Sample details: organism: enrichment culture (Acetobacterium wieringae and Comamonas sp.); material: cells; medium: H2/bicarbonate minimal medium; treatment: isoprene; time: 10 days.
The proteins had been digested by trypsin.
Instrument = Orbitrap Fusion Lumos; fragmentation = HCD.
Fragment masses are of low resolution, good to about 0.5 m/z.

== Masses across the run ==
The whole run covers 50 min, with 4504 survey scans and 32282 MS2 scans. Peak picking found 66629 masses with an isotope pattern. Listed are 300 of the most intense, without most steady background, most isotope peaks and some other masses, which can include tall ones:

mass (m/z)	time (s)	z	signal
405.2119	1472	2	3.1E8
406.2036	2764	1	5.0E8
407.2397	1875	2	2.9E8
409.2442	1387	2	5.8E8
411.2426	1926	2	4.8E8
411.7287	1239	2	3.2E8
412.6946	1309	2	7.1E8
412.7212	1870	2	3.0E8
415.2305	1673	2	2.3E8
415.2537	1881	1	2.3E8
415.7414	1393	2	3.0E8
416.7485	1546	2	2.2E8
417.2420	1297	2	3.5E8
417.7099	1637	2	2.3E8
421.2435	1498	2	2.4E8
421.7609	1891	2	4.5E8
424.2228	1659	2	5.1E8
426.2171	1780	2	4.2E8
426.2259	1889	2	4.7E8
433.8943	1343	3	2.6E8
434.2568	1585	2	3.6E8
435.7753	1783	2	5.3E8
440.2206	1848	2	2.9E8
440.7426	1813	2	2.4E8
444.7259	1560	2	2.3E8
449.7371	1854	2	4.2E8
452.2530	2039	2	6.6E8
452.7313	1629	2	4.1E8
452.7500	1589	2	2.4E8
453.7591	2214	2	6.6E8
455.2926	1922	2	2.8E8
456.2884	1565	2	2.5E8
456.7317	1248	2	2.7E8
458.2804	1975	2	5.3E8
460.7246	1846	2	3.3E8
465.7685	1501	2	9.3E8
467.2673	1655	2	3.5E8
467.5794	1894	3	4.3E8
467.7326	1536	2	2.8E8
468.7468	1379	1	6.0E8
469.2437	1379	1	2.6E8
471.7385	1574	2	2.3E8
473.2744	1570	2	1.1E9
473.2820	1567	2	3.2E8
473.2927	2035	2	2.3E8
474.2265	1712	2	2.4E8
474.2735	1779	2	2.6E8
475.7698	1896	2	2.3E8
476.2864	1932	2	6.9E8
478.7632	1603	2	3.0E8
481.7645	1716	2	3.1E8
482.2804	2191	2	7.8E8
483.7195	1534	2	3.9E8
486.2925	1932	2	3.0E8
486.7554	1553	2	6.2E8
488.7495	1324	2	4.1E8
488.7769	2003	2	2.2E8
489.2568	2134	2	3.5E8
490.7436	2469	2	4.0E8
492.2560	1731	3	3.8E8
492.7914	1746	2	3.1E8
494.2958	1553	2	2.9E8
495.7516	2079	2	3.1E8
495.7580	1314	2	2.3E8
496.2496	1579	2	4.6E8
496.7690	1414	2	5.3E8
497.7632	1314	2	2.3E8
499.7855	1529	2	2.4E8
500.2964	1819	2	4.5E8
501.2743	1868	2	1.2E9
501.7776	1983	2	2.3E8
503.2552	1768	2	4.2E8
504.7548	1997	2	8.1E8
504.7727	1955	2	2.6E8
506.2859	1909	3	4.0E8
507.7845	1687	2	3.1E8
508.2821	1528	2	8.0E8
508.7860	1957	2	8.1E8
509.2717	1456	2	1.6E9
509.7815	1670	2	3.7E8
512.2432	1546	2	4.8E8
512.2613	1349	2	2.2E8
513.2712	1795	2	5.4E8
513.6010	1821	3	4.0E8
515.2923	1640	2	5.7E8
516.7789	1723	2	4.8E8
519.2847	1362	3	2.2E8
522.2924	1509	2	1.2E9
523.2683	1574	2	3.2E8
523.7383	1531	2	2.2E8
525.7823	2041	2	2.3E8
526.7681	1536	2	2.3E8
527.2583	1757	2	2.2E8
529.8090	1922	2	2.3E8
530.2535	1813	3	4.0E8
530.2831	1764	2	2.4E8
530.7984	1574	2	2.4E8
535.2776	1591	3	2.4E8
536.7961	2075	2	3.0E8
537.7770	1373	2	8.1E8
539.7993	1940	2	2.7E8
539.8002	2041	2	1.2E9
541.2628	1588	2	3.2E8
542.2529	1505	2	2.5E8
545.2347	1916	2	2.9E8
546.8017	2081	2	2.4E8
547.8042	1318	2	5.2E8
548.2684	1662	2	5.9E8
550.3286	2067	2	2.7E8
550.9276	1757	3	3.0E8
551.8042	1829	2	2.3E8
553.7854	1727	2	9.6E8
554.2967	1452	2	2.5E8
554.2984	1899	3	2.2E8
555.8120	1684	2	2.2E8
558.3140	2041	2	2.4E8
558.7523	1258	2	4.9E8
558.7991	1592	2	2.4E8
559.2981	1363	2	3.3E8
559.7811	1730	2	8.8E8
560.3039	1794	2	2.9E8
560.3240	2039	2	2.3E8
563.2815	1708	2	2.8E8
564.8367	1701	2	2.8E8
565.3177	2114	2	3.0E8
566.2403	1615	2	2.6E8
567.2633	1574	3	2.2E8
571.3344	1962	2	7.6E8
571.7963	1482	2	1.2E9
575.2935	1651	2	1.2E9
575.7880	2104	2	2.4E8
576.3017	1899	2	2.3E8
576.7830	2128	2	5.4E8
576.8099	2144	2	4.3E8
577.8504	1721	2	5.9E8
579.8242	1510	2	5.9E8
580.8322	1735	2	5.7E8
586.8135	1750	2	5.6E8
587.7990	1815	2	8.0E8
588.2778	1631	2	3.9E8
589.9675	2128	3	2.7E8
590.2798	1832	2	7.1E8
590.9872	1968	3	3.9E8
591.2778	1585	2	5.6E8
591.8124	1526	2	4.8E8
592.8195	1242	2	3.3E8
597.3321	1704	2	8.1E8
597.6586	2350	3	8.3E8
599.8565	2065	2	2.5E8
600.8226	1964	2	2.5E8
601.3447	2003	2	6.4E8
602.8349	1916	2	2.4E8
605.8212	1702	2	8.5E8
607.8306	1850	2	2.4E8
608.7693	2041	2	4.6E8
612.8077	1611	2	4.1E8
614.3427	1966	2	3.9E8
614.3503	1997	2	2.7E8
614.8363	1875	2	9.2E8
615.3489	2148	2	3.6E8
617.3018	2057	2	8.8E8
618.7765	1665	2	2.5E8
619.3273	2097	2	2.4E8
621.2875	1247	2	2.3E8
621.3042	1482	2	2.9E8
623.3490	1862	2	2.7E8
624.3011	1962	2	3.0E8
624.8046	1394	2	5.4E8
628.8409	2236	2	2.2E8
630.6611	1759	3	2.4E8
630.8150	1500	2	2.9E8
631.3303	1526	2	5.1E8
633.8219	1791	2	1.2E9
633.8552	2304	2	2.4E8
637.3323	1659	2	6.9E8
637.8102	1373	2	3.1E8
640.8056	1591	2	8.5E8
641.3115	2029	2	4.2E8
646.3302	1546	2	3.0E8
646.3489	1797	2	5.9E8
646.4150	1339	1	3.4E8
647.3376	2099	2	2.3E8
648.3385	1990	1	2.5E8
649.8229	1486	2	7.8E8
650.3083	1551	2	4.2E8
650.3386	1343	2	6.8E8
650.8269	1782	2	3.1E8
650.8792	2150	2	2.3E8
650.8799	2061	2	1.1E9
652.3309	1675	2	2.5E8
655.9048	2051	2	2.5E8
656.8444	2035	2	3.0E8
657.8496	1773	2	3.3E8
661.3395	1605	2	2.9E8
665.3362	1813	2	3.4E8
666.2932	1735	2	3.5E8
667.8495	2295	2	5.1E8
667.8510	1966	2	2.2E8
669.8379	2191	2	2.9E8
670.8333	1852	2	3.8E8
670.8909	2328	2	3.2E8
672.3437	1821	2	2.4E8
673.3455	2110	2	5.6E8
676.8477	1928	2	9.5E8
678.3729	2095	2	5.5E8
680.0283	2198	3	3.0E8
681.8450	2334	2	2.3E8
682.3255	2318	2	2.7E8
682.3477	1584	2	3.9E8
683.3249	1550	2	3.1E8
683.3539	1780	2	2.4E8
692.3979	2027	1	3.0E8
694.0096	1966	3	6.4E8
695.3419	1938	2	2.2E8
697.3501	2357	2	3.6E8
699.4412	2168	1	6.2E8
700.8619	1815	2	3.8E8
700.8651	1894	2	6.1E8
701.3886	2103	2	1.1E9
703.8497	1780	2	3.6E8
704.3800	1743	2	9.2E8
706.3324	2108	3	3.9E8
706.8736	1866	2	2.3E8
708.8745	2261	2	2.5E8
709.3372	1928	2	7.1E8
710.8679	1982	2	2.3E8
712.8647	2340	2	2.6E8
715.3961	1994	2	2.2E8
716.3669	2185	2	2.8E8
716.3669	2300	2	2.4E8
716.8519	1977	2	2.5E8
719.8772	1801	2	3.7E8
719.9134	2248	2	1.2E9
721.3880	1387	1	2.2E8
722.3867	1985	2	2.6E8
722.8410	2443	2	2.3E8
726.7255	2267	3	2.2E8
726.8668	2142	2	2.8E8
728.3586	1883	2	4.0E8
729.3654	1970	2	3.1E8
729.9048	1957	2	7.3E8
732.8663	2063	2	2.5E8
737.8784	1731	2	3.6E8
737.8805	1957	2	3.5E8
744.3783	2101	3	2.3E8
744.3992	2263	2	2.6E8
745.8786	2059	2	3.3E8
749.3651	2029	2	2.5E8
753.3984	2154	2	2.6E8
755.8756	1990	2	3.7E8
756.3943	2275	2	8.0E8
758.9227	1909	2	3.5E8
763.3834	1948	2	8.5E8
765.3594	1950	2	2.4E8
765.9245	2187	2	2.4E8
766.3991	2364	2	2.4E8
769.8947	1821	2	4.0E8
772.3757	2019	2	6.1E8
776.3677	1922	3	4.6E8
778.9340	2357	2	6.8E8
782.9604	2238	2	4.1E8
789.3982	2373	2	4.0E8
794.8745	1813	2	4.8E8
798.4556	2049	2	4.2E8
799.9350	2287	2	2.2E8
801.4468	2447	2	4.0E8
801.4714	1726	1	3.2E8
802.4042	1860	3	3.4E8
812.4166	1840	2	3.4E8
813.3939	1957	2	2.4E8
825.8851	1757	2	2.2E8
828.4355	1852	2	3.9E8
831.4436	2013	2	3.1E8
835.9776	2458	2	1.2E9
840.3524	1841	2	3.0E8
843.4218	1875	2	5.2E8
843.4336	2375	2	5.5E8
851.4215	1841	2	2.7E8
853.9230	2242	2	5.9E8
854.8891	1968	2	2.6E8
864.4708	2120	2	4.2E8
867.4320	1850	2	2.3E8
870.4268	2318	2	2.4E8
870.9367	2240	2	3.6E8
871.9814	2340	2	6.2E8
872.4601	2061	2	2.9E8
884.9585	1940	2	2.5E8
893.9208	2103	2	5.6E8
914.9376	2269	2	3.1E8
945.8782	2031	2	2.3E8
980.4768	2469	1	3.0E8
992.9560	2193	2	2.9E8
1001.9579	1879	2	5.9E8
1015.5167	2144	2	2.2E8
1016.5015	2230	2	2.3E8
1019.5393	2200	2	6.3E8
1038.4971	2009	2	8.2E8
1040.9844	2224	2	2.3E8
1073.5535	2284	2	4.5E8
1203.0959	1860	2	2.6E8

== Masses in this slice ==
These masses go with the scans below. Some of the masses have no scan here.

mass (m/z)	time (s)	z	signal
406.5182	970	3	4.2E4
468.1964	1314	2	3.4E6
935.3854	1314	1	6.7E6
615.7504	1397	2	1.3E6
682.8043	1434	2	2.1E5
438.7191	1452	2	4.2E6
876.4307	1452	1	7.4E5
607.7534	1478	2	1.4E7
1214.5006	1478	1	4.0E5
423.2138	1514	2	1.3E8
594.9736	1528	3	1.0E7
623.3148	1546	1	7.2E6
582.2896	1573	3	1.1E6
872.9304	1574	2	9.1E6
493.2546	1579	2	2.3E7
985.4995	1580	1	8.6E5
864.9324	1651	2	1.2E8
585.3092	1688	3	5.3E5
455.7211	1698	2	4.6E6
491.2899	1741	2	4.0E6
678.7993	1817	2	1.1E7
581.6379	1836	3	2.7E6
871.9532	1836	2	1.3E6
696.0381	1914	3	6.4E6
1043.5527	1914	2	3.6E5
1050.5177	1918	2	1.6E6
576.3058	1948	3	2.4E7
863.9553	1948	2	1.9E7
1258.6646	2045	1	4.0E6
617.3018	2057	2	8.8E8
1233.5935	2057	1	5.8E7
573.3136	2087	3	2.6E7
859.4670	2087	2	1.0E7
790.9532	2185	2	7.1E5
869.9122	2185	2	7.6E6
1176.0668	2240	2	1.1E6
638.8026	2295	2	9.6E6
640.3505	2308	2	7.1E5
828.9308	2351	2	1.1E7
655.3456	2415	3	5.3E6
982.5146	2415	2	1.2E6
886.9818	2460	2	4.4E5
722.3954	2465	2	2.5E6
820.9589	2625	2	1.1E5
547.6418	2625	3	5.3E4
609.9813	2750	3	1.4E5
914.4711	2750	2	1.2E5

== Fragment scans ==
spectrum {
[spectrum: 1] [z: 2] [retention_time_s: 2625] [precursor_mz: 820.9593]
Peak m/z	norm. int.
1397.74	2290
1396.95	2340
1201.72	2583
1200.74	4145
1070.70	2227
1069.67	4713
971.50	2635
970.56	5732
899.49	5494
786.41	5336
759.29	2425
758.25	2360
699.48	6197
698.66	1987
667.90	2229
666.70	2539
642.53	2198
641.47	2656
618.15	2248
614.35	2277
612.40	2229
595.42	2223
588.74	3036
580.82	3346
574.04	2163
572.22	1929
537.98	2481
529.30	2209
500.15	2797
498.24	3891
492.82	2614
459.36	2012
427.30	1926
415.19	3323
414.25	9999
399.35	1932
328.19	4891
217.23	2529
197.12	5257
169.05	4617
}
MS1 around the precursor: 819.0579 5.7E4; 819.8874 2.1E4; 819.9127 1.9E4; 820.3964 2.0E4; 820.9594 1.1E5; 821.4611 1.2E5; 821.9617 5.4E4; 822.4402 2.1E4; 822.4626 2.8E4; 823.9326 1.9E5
Call: MIPVMVALSGIDPAVK
Conf.: confident
Annotation:
* 414.25 = y4
* 699.48 = y7
* 970.56 = y10
* 899.49 = y9
* 786.41 = y8
* 1069.67 = y11
* 1200.74 = y12
* 415.19 = y4 iso1
* 641.47 = y13-18^2+
* 971.50 = y10 iso1
* 1201.72 = y12 iso1
* 217.23 = a2
* 1396.95 = y14
* 1070.70 = y11 iso1
* 529.30 = y5
* 572.22 = b5

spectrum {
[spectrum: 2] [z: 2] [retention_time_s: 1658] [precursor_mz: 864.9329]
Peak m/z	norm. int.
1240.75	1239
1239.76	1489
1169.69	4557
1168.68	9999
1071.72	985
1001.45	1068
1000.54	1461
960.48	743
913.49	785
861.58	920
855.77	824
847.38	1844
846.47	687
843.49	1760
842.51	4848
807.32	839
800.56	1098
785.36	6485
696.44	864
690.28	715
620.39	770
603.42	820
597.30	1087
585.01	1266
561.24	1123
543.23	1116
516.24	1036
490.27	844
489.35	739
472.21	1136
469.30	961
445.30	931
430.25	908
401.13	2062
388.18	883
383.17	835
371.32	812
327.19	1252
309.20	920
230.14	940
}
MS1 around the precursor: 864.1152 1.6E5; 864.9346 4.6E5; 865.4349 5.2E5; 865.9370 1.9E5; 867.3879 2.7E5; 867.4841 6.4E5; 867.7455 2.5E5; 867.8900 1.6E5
Call: EMTGAAPASAPAASAAGAVK
Conf.: confident
Annotation:
* 1168.68 = y14
* 842.51 = y10
* 1169.69 = y14 iso1
* 401.13 = b4-18
* 843.49 = y10 iso1
* 1239.76 = y15
* 1000.54 = y12
* 585.01 = y14^2+
* 1240.75 = y15 iso1
* 472.21 = b5-18
* 561.24 = b6
* 543.23 = b6-18
* 800.56 = y19^2+
* 1001.45 = y12 iso1
* 516.24 = y6
* 1071.72 = y13
* 445.30 = y5
* 490.27 = b5
* 855.77 = p-18^2+
* 603.42 = y7
* 913.49 = y11
* 620.39 = y15^2+

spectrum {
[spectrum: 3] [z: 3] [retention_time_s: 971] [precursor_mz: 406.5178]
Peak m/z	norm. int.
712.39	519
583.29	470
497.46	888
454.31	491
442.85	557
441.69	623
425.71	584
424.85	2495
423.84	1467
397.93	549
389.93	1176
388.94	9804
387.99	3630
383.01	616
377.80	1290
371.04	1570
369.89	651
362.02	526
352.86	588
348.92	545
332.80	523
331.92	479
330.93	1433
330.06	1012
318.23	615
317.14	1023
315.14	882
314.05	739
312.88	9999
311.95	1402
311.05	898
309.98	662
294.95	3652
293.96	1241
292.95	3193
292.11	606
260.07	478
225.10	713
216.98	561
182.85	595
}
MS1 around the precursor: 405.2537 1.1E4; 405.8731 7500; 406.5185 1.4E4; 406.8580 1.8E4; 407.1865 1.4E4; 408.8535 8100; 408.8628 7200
Call: SHGSHEEHAAR
Conf.: likely
Annotation:
* 312.88 = y8^3+
* 377.80 = y10^3+
* 317.14 = y3
* 497.46 = y9^2+
* 225.10 = b2
* 292.11 = y5^2+
* 712.39 = y6
* 454.31 = y4
* 583.29 = y5

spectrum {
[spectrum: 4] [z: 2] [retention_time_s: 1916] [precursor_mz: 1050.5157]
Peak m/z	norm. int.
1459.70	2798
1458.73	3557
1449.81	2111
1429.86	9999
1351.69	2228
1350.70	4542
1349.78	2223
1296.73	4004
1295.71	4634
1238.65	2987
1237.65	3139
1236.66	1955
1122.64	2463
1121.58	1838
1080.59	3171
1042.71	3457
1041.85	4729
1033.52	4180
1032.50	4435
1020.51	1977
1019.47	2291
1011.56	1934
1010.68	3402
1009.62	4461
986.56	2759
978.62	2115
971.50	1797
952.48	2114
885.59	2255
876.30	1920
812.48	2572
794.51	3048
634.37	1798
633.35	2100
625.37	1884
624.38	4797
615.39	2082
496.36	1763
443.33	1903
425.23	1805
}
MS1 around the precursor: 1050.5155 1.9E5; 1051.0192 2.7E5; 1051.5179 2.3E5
Call: LIDTAQYGSAAGSAGLGAADYK
Conf.: confident
Annotation:
* 624.38 = y6
* 1041.85 = p-18^2+
* 1295.71 = y15
* 1009.62 = y11
* 1296.73 = y15 iso1
* 1458.73 = y16
* 1010.68 = y11 iso1
* 1080.59 = y12
* 794.51 = y8
* 1238.65 = y14
* 1459.70 = y16 iso1
* 952.48 = y10
* 443.33 = b4
* 425.23 = y3
* 496.36 = b5-18 or y4

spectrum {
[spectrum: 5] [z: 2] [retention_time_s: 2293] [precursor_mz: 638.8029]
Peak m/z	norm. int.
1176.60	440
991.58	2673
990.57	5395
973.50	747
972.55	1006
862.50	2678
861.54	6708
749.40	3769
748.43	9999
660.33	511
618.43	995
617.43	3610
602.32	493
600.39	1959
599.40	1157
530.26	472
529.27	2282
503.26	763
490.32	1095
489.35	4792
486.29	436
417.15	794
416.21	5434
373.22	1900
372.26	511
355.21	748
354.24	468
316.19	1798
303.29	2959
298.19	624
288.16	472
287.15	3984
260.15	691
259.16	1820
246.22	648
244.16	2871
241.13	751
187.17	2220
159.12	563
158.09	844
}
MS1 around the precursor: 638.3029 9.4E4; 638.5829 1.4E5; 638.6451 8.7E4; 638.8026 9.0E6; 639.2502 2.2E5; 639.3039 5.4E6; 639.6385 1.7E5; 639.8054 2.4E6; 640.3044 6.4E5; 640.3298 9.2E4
Call: (+43.01)-GGEELMQWGVK
Conf.: probable
Annotation:
* 748.43 = y6
* 861.54 = y7
* 416.21 = b4
* 990.57 = y8
* 489.35 = y4
* 287.15 = b3
* 749.40 = y6 iso1
* 617.43 = y5
* 303.29 = y3
* 862.50 = y7 iso1
* 991.58 = y8 iso1
* 529.27 = b5
* 600.39 = y5-17
* 259.16 = a3
* 599.40 = y5-18
* 490.32 = y4 iso1
* 972.55 = y8-18
* 618.43 = y5 iso1
* 158.09 = b2
* 417.15 = b4 iso1
* 246.22 = y2
* 660.33 = b6
* 530.26 = b5 iso1
* 1176.60 = y10

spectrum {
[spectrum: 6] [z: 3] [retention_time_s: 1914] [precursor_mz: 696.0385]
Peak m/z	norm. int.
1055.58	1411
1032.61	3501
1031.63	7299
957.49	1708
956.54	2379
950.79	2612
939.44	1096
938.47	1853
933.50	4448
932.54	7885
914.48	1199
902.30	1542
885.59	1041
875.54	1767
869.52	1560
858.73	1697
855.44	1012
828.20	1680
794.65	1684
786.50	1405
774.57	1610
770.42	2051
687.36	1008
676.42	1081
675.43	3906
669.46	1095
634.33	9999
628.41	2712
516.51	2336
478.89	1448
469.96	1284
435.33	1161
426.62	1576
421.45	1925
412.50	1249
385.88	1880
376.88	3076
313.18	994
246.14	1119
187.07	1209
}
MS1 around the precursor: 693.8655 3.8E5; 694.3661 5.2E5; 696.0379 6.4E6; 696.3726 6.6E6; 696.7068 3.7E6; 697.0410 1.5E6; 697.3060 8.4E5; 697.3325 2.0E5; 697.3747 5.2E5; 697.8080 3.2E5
Call: ADPSKELNTVVGTVGKDEVK
Conf.: confident
Annotation:
* 634.33 = y18^3+
* 932.54 = y9
* 1031.63 = y10
* 933.50 = y9 iso1
* 675.43 = y6
* 1032.61 = y10 iso1
* 628.41 = b6
* 950.79 = y18^2+
* 956.54 = b9
* 516.51 = y10^2+
* 938.47 = b9-18
* 875.54 = y8
* 957.49 = b9 iso1
* 858.73 = y16^2+
* 794.65 = y15^2+
* 774.57 = y7
* 902.30 = y17^2+
* 478.89 = b9^2+
* 1055.58 = b10
* 187.07 = b2
* 914.48 = y9-18
* 246.14 = y2
* 939.44 = b9-18 iso1
* 676.42 = y6 iso1
* 855.44 = b8

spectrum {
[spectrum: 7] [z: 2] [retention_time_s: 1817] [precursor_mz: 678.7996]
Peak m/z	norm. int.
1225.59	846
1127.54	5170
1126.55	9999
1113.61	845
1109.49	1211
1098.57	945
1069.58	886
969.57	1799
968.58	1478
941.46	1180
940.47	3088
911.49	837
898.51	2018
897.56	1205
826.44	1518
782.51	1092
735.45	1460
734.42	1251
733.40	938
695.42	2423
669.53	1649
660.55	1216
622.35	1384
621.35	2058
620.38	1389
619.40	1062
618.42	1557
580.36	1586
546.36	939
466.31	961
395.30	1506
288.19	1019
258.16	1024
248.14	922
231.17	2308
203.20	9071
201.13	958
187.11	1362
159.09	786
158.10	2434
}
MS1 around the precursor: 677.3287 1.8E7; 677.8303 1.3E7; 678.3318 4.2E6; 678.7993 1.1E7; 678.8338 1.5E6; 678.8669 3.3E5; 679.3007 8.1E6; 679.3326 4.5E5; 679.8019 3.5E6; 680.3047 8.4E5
Call: MVGENMDNAFTK
Conf.: confident
Annotation:
* 1126.55 = y10
* 203.20 = a2
* 1127.54 = y10 iso1
* 940.47 = y8
* 695.42 = y6
* 231.17 = b2
* 580.36 = y5
* 826.44 = y7
* 395.30 = y3
* 1109.49 = b10
* 941.46 = y8 iso1
* 288.19 = b3
* 466.31 = y4
* 248.14 = y2
* 1069.58 = y9
* 1225.59 = y11

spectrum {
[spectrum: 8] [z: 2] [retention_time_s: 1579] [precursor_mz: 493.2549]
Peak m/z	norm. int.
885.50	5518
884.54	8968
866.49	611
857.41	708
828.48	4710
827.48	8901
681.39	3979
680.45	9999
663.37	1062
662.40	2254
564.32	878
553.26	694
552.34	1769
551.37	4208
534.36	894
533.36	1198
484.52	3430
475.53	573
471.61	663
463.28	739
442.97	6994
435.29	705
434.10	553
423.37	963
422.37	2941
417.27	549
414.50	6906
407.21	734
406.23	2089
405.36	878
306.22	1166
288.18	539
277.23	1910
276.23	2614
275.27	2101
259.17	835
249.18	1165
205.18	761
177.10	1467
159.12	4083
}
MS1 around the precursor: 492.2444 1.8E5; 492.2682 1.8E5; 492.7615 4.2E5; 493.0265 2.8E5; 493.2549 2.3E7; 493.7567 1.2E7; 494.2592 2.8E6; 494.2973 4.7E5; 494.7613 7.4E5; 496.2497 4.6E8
Call: TGFEEFKK
Conf.: probable
Annotation:
* 680.45 = y5
* 884.54 = y7
* 827.48 = y6
* 442.97 = y7^2+
* 414.50 = y6^2+
* 885.50 = y7 iso1
* 828.48 = y6 iso1
* 551.37 = y4
* 159.12 = b2
* 681.39 = y5 iso1
* 484.52 = p-18^2+
* 422.37 = y3
* 276.23 = y4^2+
* 662.40 = y5-18
* 275.27 = y2
* 552.34 = y4 iso1
* 533.36 = y4-18
* 306.22 = b3
* 423.37 = y3 iso1
* 405.36 = y3-17 or y6-18^2+
* 564.32 = b5
* 435.29 = b4
* 866.49 = y7-18
* 417.27 = b4-18
* 288.18 = b3-18

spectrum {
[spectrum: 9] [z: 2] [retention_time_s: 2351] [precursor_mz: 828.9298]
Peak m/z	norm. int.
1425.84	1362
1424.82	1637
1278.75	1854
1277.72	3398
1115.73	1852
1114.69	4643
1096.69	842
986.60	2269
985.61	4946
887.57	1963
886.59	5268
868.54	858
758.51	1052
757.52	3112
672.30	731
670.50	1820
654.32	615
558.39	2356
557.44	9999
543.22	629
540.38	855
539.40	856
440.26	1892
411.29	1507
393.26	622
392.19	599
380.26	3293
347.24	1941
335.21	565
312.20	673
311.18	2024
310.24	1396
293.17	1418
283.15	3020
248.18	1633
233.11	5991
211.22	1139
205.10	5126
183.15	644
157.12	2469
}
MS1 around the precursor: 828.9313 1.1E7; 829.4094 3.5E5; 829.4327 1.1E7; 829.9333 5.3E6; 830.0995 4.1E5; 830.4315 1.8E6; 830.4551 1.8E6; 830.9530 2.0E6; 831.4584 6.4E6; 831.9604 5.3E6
Call: TMFYEVESLPIVTK
Conf.: confident
Annotation:
* 557.44 = y5
* 233.11 = b2
* 886.59 = y8
* 205.10 = a2
* 985.61 = y9
* 1114.69 = y10
* 1277.72 = y11
* 380.26 = b3
* 757.52 = y7
* 558.39 = y5 iso1
* 986.60 = y9 iso1
* 887.57 = y8 iso1
* 347.24 = y3
* 1278.75 = y11 iso1
* 1115.73 = y10 iso1
* 670.50 = y6
* 1424.82 = y12
* 248.18 = y2
* 1425.84 = y12 iso1
* 758.51 = y7 iso1
* 868.54 = y8-18
* 539.40 = y5-18
* 1096.69 = y10-18
* 672.30 = b5
* 543.22 = b4
* 654.32 = b5-18

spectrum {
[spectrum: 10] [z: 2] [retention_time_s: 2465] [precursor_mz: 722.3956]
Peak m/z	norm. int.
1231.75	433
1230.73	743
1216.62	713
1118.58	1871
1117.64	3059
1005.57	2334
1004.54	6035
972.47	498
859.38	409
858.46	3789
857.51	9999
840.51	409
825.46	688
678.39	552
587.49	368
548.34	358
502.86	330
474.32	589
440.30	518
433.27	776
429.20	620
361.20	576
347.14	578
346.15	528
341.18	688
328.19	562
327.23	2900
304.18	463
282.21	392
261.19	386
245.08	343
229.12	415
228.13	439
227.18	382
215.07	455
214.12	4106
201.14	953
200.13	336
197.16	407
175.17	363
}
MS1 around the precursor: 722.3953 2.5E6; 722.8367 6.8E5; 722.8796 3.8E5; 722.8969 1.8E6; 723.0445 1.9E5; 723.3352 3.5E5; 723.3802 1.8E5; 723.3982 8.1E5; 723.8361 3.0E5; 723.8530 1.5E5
Call: VNILFPVLDEER
Conf.: confident
Annotation:
* 857.51 = y7
* 1004.54 = y8
* 214.12 = b2
* 858.46 = y7 iso1
* 1117.64 = y9
* 327.23 = b3
* 1005.57 = y8 iso1
* 1118.58 = y9 iso1
* 433.27 = y3
* 1230.73 = y10
* 429.20 = y7^2+
* 440.30 = b4
* 304.18 = y2
* 1231.75 = y10 iso1
* 840.51 = y7-17
* 197.16 = b2-17
* 587.49 = b5
* 175.17 = y1
* 548.34 = y4
* 502.86 = y8^2+

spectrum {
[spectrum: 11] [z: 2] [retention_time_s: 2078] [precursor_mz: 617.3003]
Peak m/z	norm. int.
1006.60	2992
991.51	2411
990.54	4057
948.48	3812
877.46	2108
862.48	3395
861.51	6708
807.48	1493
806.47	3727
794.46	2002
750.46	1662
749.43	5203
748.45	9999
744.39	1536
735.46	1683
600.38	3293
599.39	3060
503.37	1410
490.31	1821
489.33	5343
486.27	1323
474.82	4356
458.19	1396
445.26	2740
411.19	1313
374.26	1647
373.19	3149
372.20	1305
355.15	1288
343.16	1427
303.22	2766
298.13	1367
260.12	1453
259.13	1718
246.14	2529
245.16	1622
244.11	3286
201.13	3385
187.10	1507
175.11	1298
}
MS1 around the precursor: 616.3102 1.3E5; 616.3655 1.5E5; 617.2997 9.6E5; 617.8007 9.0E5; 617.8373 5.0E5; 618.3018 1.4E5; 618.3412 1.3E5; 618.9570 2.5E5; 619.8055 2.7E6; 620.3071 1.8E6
Relative to scan 5, the neutral mass is about 43.01 Da lighter. Shared peaks include that scan's y2, y3, y4, y6, y7 and y8. Moved by the same mass: scan 5's b3 to 244.11, b4 to 373.19, b5 to 486.27.
Call: GGEELMQWGVK
Conf.: confident
Annotation:
* 748.45 = y6
* 861.51 = y7
* 489.33 = y4
* 749.43 = y6 iso1
* 990.54 = y8
* 862.48 = y7 iso1
* 600.38 = y5-17
* 244.11 = b3
* 373.19 = b4
* 303.22 = y3
* 246.14 = y2
* 991.51 = y8 iso1
* 490.31 = y4 iso1
* 486.27 = b5
* 355.15 = b4-18

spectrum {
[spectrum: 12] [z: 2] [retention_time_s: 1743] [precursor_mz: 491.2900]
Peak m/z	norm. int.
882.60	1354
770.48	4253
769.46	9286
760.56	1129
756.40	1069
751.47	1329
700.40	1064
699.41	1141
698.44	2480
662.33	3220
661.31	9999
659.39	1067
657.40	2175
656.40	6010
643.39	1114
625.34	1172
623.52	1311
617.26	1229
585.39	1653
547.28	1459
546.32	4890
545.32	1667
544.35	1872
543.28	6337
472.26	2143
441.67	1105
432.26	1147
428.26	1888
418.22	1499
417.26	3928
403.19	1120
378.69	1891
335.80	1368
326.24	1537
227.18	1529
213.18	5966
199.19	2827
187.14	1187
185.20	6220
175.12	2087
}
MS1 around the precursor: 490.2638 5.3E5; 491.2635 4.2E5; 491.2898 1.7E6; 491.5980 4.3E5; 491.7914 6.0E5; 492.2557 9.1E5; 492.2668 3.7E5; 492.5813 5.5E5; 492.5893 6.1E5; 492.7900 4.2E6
Call: VLLLN(+0.98)GSHK
Conf.: confident
Annotation:
* 769.46 = y7
* 543.28 = y5
* 185.20 = a2
* 656.40 = y6
* 213.18 = b2
* 770.48 = y7 iso1
* 698.44 = b7
* 657.40 = y6 iso1
* 428.26 = y4
* 544.35 = y5 iso1
* 326.24 = b3
* 882.60 = y8
* 751.47 = y7-18
* 699.41 = b7 iso1

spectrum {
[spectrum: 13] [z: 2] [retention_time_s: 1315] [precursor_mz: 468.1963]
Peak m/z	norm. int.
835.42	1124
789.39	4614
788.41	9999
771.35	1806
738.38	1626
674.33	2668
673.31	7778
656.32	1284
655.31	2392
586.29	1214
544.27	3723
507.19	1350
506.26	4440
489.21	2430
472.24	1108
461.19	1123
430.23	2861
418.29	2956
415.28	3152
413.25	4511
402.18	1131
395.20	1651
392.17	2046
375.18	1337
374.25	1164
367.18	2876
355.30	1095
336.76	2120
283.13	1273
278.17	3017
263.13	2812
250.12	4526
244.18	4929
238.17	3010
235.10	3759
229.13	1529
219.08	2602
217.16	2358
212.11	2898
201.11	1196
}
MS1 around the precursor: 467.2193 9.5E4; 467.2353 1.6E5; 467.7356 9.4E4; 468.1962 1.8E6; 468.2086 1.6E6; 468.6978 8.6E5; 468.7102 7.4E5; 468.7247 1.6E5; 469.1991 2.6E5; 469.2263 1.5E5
Call: NYNNPNAE
Conf.: confident
Annotation:
* 788.41 = b7
* 789.39 = b7 iso1
* 250.12 = a2
* 506.26 = b4
* 544.27 = y5
* 278.17 = b2
* 430.23 = y4
* 219.08 = y2
* 489.21 = b4-17
* 392.17 = b3
* 771.35 = b7-17
* 507.19 = b4 iso1
* 375.18 = b3-17
* 586.29 = b5-17
* 201.11 = y2-18
* 374.25 = b3-18

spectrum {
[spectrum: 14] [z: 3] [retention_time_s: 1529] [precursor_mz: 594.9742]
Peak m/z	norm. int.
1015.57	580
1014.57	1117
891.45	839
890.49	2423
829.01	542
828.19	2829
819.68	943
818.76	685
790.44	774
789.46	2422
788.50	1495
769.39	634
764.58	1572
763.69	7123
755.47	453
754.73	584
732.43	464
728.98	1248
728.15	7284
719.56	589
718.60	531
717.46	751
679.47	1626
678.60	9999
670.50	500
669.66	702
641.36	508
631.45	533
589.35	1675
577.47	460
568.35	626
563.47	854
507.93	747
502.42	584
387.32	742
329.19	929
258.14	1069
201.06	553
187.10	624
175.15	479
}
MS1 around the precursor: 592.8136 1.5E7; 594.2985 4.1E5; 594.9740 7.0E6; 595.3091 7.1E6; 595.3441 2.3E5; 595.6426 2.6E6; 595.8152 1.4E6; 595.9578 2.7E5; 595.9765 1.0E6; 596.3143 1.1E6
Call: GAEAVGRQPEAQSDIVR
Conf.: confident
Annotation:
* 678.60 = y12^2+
* 728.15 = y13^2+
* 763.69 = y14^2+
* 828.19 = y15^2+
* 589.35 = y5
* 788.50 = y7
* 1014.57 = y9
* 258.14 = b3
* 329.19 = b4
* 717.46 = y6
* 507.93 = y9^2+
* 387.32 = y3
* 769.39 = b8
* 502.42 = y4
* 1015.57 = y9 iso1
* 175.15 = y1
* 755.47 = b15^2+

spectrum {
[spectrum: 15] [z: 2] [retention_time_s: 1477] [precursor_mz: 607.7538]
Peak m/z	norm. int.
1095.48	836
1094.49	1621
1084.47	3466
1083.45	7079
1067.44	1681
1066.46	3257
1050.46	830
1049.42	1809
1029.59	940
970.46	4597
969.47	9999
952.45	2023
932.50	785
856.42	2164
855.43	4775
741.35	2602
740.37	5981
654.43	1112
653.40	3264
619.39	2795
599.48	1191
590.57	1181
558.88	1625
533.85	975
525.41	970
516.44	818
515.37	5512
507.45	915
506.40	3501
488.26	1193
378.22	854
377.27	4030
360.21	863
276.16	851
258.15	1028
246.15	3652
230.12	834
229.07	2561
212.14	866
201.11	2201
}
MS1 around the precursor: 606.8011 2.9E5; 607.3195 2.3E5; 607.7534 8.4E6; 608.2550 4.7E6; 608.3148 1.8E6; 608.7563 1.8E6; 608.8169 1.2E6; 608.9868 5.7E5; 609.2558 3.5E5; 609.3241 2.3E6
Call: MNNDSFETEK
Conf.: confident
Annotation:
* 969.47 = y8
* 1083.45 = y9
* 740.37 = y6
* 855.43 = y7
* 970.46 = y8 iso1
* 377.27 = y3
* 246.15 = b2
* 506.40 = y4
* 1084.47 = y9 iso1
* 653.40 = y5
* 1066.46 = y9-17
* 741.35 = y6 iso1
* 229.07 = b2-17
* 856.42 = y7 iso1
* 952.45 = y8-17
* 1067.44 = y9-17 iso1
* 488.26 = y4-18
* 654.43 = y5 iso1
* 258.15 = y2-18
* 507.45 = y4 iso1
* 360.21 = b3
* 378.22 = y3 iso1
* 276.16 = y2

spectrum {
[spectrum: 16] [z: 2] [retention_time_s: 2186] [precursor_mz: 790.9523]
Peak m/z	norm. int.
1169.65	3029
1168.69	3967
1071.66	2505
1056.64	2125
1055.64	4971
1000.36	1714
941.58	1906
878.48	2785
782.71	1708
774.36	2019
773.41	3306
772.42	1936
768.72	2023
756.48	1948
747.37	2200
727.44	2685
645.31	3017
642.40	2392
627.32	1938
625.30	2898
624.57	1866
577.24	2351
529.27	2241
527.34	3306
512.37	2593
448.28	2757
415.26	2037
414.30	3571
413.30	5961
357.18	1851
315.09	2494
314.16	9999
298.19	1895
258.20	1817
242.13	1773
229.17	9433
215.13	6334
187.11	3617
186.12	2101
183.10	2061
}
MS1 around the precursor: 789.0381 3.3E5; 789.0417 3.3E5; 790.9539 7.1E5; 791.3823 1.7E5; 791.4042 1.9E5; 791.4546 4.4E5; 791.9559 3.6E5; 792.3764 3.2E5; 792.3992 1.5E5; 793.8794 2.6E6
Call: DVVVINNSNVLGKPL
Conf.: confident
Annotation:
* 314.16 = b3
* 229.17 = y2
* 215.13 = b2
* 413.30 = b4
* 1055.64 = y10
* 1168.69 = y11
* 187.11 = a2
* 527.34 = y5
* 1169.65 = y11 iso1
* 1056.64 = y10 iso1
* 941.58 = y9
* 357.18 = y3

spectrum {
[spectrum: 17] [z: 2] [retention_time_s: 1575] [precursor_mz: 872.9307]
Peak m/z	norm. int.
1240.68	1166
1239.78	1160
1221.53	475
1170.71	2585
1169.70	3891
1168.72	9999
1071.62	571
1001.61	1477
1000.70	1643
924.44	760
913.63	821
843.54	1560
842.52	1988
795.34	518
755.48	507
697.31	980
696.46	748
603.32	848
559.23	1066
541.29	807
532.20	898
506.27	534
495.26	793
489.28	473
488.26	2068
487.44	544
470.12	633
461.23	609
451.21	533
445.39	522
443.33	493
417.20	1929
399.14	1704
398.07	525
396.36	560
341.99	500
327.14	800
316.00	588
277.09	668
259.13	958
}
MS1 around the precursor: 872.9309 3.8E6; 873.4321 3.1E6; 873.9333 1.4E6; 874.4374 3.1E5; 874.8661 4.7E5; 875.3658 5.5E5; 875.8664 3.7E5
Against scan 2, this peptide measures about 16.00 Da heavier. Shared peaks include scan 2's y5, y7, y10, y11, y12, y14 and y15. Shifted by that mass: that scan's b5 to 506.27.
Call: EM(+15.99)TGAAPASAPAASAAGAVK
Conf.: probable
Annotation:
* 1168.72 = y14
* 1169.70 = y14 iso1
* 488.26 = b5-18
* 842.52 = y10
* 417.20 = b4-18
* 1000.70 = y12
* 1239.78 = y15
* 559.23 = b6-18
* 259.13 = b2-18
* 603.32 = y7
* 913.63 = y11
* 277.09 = b2
* 506.27 = b5
* 445.39 = y5
* 489.28 = b5-18 iso1

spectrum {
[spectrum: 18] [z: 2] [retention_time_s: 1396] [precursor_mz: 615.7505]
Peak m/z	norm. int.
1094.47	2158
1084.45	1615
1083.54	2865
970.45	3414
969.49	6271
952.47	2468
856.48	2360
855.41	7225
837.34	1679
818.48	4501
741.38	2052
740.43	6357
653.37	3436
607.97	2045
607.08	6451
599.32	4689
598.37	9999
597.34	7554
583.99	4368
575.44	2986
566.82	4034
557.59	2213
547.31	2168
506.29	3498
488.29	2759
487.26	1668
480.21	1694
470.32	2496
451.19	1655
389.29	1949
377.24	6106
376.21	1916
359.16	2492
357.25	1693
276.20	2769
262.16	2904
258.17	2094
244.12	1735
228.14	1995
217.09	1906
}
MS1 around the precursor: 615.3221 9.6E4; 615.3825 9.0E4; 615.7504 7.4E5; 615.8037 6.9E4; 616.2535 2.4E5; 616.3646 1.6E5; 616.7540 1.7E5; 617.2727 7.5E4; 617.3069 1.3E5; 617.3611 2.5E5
Against scan 15, the neutral mass is about 15.99 Da heavier. The peaks in common include that scan's y2, y3, y4, y5, y6, y7, y8 and y9. Shifted by that mass: scan 15's b2 to 262.16, b3 to 376.21.
Call: M(+15.99)NNDSFETEK
Conf.: confident
Annotation:
* 855.41 = y7
* 607.08 = p-18^2+
* 740.43 = y6
* 969.49 = y8
* 377.24 = y3
* 506.29 = y4
* 653.37 = y5
* 970.45 = y8 iso1
* 262.16 = b2
* 1083.54 = y9
* 276.20 = y2
* 488.29 = y4-18
* 359.16 = b3-17
* 952.47 = y8-17
* 856.48 = y7 iso1
* 258.17 = y2-18
* 741.38 = y6 iso1
* 376.21 = b3
* 244.12 = b2-18
* 837.34 = b7-17
* 1084.45 = b9

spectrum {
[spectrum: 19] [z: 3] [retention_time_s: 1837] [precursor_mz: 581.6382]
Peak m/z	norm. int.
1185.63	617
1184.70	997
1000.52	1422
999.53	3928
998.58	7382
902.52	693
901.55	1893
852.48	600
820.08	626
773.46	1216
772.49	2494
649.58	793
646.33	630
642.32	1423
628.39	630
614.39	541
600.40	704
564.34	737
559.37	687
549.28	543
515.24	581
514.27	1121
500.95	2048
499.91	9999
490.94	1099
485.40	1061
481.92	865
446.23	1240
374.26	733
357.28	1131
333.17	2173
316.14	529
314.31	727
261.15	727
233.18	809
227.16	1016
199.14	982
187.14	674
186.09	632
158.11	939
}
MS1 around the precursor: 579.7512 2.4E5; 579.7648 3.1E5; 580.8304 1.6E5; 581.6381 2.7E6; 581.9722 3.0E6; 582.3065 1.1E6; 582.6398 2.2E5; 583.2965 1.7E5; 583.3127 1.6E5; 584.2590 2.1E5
Call: NAM(+15.99)ILSVPEGDDKPLK
Conf.: confident
Annotation:
* 499.91 = y9^2+
* 998.58 = y9
* 999.53 = y9 iso1
* 772.49 = y7
* 333.17 = b3
* 901.55 = y8
* 446.23 = b4
* 773.46 = y7 iso1
* 357.28 = y3
* 490.94 = y9-18^2+
* 485.40 = y4
* 1184.70 = y11
* 158.11 = a2
* 649.58 = y12^2+
* 600.40 = y5
* 902.52 = y8 iso1
* 559.37 = b5
* 186.09 = b2
* 628.39 = b6-18
* 646.33 = b6
* 1185.63 = y11 iso1
* 549.28 = y10^2+
* 316.14 = b3-17

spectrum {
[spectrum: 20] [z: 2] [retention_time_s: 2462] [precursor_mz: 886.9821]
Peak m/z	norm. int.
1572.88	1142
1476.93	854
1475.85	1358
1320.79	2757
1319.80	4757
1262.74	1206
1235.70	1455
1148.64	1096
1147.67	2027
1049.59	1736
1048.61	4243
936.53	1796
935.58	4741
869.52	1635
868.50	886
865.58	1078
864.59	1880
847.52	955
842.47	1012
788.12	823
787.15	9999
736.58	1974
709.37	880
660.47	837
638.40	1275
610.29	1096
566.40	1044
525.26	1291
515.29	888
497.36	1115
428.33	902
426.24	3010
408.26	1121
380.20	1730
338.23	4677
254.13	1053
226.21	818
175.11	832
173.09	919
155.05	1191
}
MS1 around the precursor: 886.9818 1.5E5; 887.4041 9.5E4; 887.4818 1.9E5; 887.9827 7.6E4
Call: SLPGVGDVIAQGIIDYR
Conf.: confident
Annotation:
* 787.15 = y15^2+
* 1319.80 = y12
* 935.58 = y8
* 338.23 = y2
* 1048.61 = y9
* 426.24 = a5
* 1147.67 = y10
* 736.58 = y6
* 864.59 = y7
* 936.53 = y8 iso1
* 1049.59 = y9 iso1
* 1475.85 = y14
* 1262.74 = y11
* 1572.88 = y15
* 1148.64 = y10 iso1
* 865.58 = y7 iso1
* 566.40 = y4
* 847.52 = y7-17
* 173.09 = a2
* 1476.93 = y14 iso1
* 660.47 = y12^2+
* 175.11 = y1

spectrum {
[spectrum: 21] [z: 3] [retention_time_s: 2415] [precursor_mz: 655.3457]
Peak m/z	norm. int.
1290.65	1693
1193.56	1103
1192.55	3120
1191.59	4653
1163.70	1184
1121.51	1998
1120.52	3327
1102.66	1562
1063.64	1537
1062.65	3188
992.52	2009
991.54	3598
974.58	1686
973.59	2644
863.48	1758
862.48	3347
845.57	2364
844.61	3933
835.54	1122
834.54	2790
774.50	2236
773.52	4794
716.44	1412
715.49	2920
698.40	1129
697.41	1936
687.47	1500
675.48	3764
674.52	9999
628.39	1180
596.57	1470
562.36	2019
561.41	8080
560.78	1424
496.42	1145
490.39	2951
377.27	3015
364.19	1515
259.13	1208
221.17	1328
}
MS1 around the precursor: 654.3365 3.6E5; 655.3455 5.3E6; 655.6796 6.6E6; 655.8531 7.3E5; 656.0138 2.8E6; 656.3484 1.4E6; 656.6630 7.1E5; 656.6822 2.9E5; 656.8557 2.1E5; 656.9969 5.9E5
Call: KLEEQSFEEAVLALTEK
Conf.: confident
Annotation:
* 674.52 = y6
* 561.41 = y5
* 773.52 = y7
* 1191.59 = b10
* 844.61 = y8
* 675.48 = y6 iso1
* 991.54 = b8
* 862.48 = b7
* 1120.52 = b9
* 1192.55 = b10 iso1
* 377.27 = y3
* 490.39 = y4
* 715.49 = b6
* 834.54 = a7
* 973.59 = y9
* 845.57 = y8 iso1
* 774.50 = y7 iso1
* 562.36 = y5 iso1
* 992.52 = b8 iso1
* 1121.51 = b9 iso1
* 697.41 = b6-18
* 863.48 = b7 iso1
* 1290.65 = b11
* 974.58 = y9 iso1
* 1102.66 = y10
* 687.47 = a6
* 596.57 = b10^2+
* 560.78 = b9^2+
* 716.44 = b6 iso1
* 259.13 = y2-17
* 628.39 = b5
* 496.42 = b8^2+

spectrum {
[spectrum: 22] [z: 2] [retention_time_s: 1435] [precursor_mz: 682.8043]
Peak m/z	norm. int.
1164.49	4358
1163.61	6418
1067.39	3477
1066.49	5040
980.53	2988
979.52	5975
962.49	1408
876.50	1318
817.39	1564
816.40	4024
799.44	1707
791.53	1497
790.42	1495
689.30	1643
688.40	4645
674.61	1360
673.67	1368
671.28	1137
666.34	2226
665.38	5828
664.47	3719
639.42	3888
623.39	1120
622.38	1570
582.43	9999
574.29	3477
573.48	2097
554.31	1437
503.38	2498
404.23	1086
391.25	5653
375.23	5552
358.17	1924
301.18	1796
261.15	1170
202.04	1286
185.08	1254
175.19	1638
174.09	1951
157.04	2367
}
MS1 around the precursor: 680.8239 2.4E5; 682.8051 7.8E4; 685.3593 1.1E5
Call: NSPSYQNAQPCR
Conf.: confident
Annotation:
* 582.43 = y10^2+
* 1163.61 = y10
* 979.52 = y8
* 375.23 = y3
* 1066.49 = y9
* 688.40 = y6
* 1164.49 = y10 iso1
* 816.40 = y7
* 574.29 = y5
* 1067.39 = y9 iso1
* 980.53 = y8 iso1
* 503.38 = y4
* 573.48 = y10-18^2+
* 174.09 = a2
* 358.17 = a4 or y3-17
* 799.44 = y7-17
* 689.30 = y6 iso1
* 175.19 = y1
* 817.39 = y7 iso1
* 791.53 = b7
* 962.49 = y8-17 or a9
* 673.67 = p-18^2+
* 202.04 = b2
* 185.08 = b2-17
* 261.15 = y2-17
* 671.28 = y6-17

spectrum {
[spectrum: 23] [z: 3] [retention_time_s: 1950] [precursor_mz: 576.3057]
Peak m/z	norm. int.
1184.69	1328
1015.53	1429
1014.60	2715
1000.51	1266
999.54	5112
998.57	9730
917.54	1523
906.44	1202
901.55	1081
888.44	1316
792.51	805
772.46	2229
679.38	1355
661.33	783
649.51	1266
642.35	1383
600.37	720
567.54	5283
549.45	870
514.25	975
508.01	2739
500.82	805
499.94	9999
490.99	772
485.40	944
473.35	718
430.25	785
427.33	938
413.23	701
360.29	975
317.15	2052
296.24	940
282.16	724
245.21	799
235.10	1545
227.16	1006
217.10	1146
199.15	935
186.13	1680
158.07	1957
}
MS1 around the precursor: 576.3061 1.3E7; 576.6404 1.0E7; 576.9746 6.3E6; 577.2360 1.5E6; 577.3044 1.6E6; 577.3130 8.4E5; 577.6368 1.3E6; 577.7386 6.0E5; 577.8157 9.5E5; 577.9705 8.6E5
Compared with scan 19, this peptide measures about 16.00 Da lighter. Recurring here: scan 19's y5, y7, y8, y9, y9^2+, y10^2+, y11 and y12^2+. Shifted by that mass: that scan's b3 to 317.15, b4 to 430.25.
Call: NAMILSVPEGDDKPLK
Conf.: confident
Annotation:
* 499.94 = y9^2+
* 998.57 = y9
* 999.54 = y9 iso1
* 772.46 = y7
* 317.15 = b3
* 158.07 = a2
* 186.13 = b2
* 1184.69 = y11
* 649.51 = y12^2+
* 901.55 = y8
* 485.40 = y4
* 549.45 = y10^2+
* 430.25 = b4
* 490.99 = y9-18^2+
* 600.37 = y5
* 413.23 = b4-17

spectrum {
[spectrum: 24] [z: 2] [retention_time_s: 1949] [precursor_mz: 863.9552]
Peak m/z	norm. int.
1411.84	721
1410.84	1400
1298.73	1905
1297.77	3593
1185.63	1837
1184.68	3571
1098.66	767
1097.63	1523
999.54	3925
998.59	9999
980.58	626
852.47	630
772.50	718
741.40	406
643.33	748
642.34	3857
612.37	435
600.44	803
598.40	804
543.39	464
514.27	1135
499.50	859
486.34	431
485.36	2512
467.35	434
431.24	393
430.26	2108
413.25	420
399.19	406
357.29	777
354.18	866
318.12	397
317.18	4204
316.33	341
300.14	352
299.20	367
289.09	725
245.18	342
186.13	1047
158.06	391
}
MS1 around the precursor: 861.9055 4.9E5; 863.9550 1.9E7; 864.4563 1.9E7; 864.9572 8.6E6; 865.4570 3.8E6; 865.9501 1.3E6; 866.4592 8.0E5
The same neutral mass as scan 23, at another charge and at about the same time. The peaks in common include that scan's b2, b3, b4, y4, y5, y7, y9 and y11.
Call: NAMILSVPEGDDKPLK
Conf.: confident
Annotation:
* 998.59 = y9
* 317.18 = b3
* 999.54 = y9 iso1
* 1297.77 = y12
* 1184.68 = y11
* 485.36 = y4
* 430.26 = b4
* 1298.73 = y12 iso1
* 1185.63 = y11 iso1
* 1097.63 = y10
* 1410.84 = y13
* 186.13 = b2
* 600.44 = y5
* 357.29 = y3
* 1098.66 = y10 iso1
* 289.09 = a3
* 1411.84 = y13 iso1
* 772.50 = y7
* 980.58 = y9-18
* 543.39 = b5
* 612.37 = b6-18
* 467.35 = y4-18
* 486.34 = y4 iso1
* 413.25 = b4-17
* 431.24 = b4 iso1
* 158.06 = a2
* 299.20 = b3-18

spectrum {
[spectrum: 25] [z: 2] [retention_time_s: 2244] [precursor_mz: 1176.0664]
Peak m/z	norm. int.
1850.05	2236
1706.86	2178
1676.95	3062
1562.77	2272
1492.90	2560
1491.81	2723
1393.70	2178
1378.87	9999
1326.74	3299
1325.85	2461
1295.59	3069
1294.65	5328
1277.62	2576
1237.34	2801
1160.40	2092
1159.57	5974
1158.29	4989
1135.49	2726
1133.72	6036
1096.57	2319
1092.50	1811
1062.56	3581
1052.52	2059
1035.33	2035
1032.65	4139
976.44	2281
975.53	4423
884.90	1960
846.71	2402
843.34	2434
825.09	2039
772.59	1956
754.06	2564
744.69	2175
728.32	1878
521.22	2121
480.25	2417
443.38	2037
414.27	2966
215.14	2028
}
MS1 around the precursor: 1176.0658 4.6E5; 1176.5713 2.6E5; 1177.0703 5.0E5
Call: NLGAFGDGGAITTNSPELDQAFR
Conf.: probable
Annotation:
* 1378.87 = y12
* 1159.57 = y10-17
* 975.53 = y8
* 1062.56 = y9
* 1676.95 = y16
* 1491.81 = y13
* 1277.62 = y11
* 1492.90 = y13 iso1
* 843.34 = b10-17
* 976.44 = y8 iso1
* 1562.77 = y14
* 521.22 = y4
* 1160.40 = y10-17 iso1

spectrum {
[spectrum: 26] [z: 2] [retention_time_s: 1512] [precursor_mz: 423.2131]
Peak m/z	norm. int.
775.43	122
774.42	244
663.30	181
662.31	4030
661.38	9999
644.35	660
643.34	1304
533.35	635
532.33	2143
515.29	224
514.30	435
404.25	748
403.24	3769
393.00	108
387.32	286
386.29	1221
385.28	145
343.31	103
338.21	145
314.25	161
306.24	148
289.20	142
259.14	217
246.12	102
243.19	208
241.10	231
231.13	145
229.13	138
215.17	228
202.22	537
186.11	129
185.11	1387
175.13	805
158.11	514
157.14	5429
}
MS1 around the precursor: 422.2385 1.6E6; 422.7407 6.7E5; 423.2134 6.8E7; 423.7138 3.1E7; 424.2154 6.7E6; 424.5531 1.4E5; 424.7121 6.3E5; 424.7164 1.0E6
Call: AIEEPMR
Conf.: confident
Annotation:
* 661.38 = y5
* 157.14 = a2 or y1-18
* 662.31 = y5 iso1
* 403.24 = y3
* 532.33 = y4
* 185.11 = b2
* 643.34 = y5-18 or a6
* 386.29 = y3-17
* 175.13 = y1
* 404.25 = y3 iso1
* 533.35 = y4 iso1
* 514.30 = y4-18
* 387.32 = y3-17 iso1
* 774.42 = y6
* 314.25 = b3
* 306.24 = y2
* 775.43 = y6 iso1

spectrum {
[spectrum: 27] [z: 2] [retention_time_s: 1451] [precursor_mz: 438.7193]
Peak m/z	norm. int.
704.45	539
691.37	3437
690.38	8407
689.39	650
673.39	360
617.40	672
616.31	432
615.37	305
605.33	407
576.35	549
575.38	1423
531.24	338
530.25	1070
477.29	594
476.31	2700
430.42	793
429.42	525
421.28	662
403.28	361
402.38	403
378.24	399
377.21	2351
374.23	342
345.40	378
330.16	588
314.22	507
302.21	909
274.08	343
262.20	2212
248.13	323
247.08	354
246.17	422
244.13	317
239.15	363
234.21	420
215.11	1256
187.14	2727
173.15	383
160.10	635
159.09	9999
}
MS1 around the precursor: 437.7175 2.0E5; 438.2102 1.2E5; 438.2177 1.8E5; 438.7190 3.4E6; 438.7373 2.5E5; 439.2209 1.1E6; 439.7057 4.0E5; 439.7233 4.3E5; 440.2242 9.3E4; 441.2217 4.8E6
Call: SVDVVDDK
Conf.: probable
Annotation:
* 159.09 = a2
* 690.38 = y6
* 691.37 = y6 iso1
* 187.14 = b2
* 476.31 = y4
* 377.21 = y3
* 262.20 = y2
* 575.38 = y5
* 302.21 = b3
* 477.29 = y4 iso1
* 576.35 = y5 iso1
* 378.24 = y3 iso1
* 673.39 = y6-17
* 244.13 = y2-18
* 615.37 = b6

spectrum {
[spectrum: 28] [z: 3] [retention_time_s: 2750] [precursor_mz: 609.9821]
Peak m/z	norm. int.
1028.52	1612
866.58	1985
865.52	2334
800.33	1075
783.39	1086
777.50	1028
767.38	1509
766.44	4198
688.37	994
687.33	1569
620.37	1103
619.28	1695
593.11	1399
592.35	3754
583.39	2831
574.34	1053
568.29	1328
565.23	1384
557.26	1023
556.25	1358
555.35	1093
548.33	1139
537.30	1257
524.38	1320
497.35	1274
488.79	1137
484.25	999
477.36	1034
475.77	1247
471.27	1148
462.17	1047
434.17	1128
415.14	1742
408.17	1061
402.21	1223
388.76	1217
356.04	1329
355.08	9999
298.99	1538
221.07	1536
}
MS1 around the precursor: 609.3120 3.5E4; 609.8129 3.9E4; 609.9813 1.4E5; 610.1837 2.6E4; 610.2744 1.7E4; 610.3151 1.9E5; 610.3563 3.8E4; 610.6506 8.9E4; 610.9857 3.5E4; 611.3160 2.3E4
Call: INAAADMLYVFANSISK
Conf.: confident
Annotation:
* 766.44 = y7
* 865.52 = y8
* 619.28 = y6
* 1028.52 = y9
* 687.33 = b7
* 767.38 = y7 iso1
* 556.25 = b6
* 548.33 = y5
* 434.17 = y4
* 783.39 = b8-17
* 800.33 = b8

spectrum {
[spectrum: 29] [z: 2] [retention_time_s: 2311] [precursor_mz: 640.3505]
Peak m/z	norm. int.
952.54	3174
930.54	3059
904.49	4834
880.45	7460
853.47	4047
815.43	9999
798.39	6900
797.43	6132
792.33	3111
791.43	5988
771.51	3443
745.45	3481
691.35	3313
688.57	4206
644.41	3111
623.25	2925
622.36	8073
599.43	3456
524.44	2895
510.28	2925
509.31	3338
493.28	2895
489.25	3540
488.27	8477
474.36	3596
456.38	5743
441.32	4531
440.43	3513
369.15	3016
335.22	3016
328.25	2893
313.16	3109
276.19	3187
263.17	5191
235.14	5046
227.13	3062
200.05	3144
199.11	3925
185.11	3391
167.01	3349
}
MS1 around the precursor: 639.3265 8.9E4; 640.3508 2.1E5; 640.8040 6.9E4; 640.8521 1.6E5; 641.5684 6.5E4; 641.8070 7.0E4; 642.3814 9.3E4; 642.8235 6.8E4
Call: YVILFGVPDEK
Conf.: confident
Annotation:
* 488.27 = y4
* 791.43 = y7
* 263.17 = b2
* 235.14 = a2
* 904.49 = y8
* 509.31 = y9^2+
* 276.19 = y2
* 644.41 = y6
* 792.33 = y7 iso1

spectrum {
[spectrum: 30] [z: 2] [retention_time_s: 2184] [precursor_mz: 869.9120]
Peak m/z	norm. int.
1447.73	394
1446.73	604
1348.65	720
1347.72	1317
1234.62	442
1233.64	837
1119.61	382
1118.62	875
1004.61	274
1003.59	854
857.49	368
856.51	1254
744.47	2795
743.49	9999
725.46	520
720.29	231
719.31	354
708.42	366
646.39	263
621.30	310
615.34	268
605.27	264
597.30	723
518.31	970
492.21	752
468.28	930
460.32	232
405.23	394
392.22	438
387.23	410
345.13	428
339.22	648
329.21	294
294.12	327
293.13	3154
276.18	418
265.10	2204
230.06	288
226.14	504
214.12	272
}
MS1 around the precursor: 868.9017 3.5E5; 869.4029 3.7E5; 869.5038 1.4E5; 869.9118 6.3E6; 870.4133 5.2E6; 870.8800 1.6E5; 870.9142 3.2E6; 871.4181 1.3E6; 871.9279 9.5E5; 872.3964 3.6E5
Call: YEVNDDFIPQLEEK
Conf.: confident
Annotation:
* 743.49 = y6
* 293.13 = b2
* 744.47 = y6 iso1
* 265.10 = a2
* 1347.72 = y11
* 856.51 = y7
* 518.31 = y4
* 1118.62 = y9
* 1003.59 = y8
* 1233.64 = y10
* 1348.65 = y11 iso1
* 725.46 = y6-18
* 1234.62 = y10 iso1
* 392.22 = b3
* 276.18 = y2
* 387.23 = y3-18
* 405.23 = y3
* 1119.61 = y9 iso1
* 857.49 = y7 iso1
* 708.42 = a6
* 719.31 = b6-17
* 621.30 = b5
* 1004.61 = y8 iso1
* 646.39 = y5

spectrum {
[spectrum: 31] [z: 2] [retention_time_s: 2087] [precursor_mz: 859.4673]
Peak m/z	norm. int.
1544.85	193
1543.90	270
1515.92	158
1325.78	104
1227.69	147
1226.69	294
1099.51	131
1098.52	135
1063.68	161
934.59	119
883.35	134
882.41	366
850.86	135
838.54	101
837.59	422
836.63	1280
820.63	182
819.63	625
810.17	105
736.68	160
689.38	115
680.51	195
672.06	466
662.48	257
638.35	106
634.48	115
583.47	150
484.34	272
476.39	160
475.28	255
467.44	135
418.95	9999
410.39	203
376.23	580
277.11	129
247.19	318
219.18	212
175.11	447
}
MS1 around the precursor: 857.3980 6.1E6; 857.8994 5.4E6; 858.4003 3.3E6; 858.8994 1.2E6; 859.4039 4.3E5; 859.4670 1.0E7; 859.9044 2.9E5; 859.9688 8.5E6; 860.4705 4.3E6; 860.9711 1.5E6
Call: VFEVYEDPRVPLVR
Conf.: confident
Annotation:
* 418.95 = y7^2+
* 836.63 = y7
* 819.63 = y7-17
* 376.23 = b3
* 672.06 = y11^2+
* 175.11 = y1
* 837.59 = y7 iso1
* 882.41 = b7
* 247.19 = b2
* 1226.69 = y10-17
* 484.34 = y4
* 1543.90 = b13
* 475.28 = b4
* 219.18 = a2
* 1544.85 = b13 iso1
* 820.63 = y7-17 iso1
* 583.47 = y5
* 1227.69 = y10-17 iso1
* 883.35 = b7 iso1
* 638.35 = b5

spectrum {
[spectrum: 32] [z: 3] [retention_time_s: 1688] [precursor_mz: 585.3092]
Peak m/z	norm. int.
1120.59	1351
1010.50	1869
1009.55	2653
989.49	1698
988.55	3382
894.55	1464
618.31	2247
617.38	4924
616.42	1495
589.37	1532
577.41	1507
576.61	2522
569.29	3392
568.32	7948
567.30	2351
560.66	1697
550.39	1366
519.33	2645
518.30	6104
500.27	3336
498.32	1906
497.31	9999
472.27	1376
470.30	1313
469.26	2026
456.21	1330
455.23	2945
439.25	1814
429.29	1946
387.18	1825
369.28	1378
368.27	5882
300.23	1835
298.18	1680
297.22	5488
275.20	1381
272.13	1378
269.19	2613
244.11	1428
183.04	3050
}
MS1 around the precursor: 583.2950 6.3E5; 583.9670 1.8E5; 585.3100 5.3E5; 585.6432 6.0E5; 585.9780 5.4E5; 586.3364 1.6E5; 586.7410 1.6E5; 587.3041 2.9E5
Call: RYPTVQDDYEVIKK
Conf.: confident
Annotation:
* 518.30 = b4
* 617.38 = b5
* 500.27 = b4-18
* 1009.55 = y8
* 519.33 = b4 iso1
* 618.31 = b5 iso1
* 1010.50 = y8 iso1
* 589.37 = a5
* 616.42 = y5
* 894.55 = y7
* 244.11 = y4^2+
* 275.20 = y2
* 1120.59 = y9-17 or b9-18

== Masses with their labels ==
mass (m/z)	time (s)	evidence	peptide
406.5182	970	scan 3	SHGSHEEHAAR (uncertain)
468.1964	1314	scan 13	NYNNPNAE
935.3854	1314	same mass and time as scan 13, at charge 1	NYNNPNAE
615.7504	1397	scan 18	M(+15.99)NNDSFETEK
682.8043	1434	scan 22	NSPSYQNAQPCR
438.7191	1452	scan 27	SVDVVDDK
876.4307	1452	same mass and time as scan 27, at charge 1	SVDVVDDK
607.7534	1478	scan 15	MNNDSFETEK
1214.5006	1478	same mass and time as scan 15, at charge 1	MNNDSFETEK
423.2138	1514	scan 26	AIEEPMR
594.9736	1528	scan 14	GAEAVGRQPEAQSDIVR
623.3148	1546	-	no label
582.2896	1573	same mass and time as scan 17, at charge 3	EM(+15.99)TGAAPASAPAASAAGAVK
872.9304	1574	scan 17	EM(+15.99)TGAAPASAPAASAAGAVK
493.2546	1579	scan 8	TGFEEFKK
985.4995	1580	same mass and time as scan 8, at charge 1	TGFEEFKK
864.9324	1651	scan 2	EMTGAAPASAPAASAAGAVK
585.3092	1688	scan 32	RYPTVQDDYEVIKK
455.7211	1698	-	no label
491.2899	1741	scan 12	VLLLN(+0.98)GSHK
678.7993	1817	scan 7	MVGENMDNAFTK
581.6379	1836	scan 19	NAM(+15.99)ILSVPEGDDKPLK
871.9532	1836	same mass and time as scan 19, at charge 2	NAM(+15.99)ILSVPEGDDKPLK
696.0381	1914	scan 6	ADPSKELNTVVGTVGKDEVK
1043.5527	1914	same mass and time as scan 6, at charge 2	ADPSKELNTVVGTVGKDEVK
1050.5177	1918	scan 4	LIDTAQYGSAAGSAGLGAADYK
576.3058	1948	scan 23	NAMILSVPEGDDKPLK
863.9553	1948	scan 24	NAMILSVPEGDDKPLK
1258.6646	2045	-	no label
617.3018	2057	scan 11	GGEELMQWGVK
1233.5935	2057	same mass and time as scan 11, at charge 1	GGEELMQWGVK
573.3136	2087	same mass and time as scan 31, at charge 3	VFEVYEDPRVPLVR
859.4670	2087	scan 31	VFEVYEDPRVPLVR
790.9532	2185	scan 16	DVVVINNSNVLGKPL
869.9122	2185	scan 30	YEVNDDFIPQLEEK
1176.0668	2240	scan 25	NLGAFGDGGAITTNSPELDQAFR
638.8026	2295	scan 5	(+43.01)-GGEELMQWGVK
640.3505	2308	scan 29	YVILFGVPDEK
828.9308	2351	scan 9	TMFYEVESLPIVTK
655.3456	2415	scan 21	KLEEQSFEEAVLALTEK
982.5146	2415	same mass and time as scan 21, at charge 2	KLEEQSFEEAVLALTEK
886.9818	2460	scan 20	SLPGVGDVIAQGIIDYR
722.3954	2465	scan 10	VNILFPVLDEER
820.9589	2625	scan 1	MIPVMVALSGIDPAVK
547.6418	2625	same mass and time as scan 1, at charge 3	MIPVMVALSGIDPAVK
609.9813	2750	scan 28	INAAADMLYVFANSISK
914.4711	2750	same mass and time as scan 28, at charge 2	INAAADMLYVFANSISK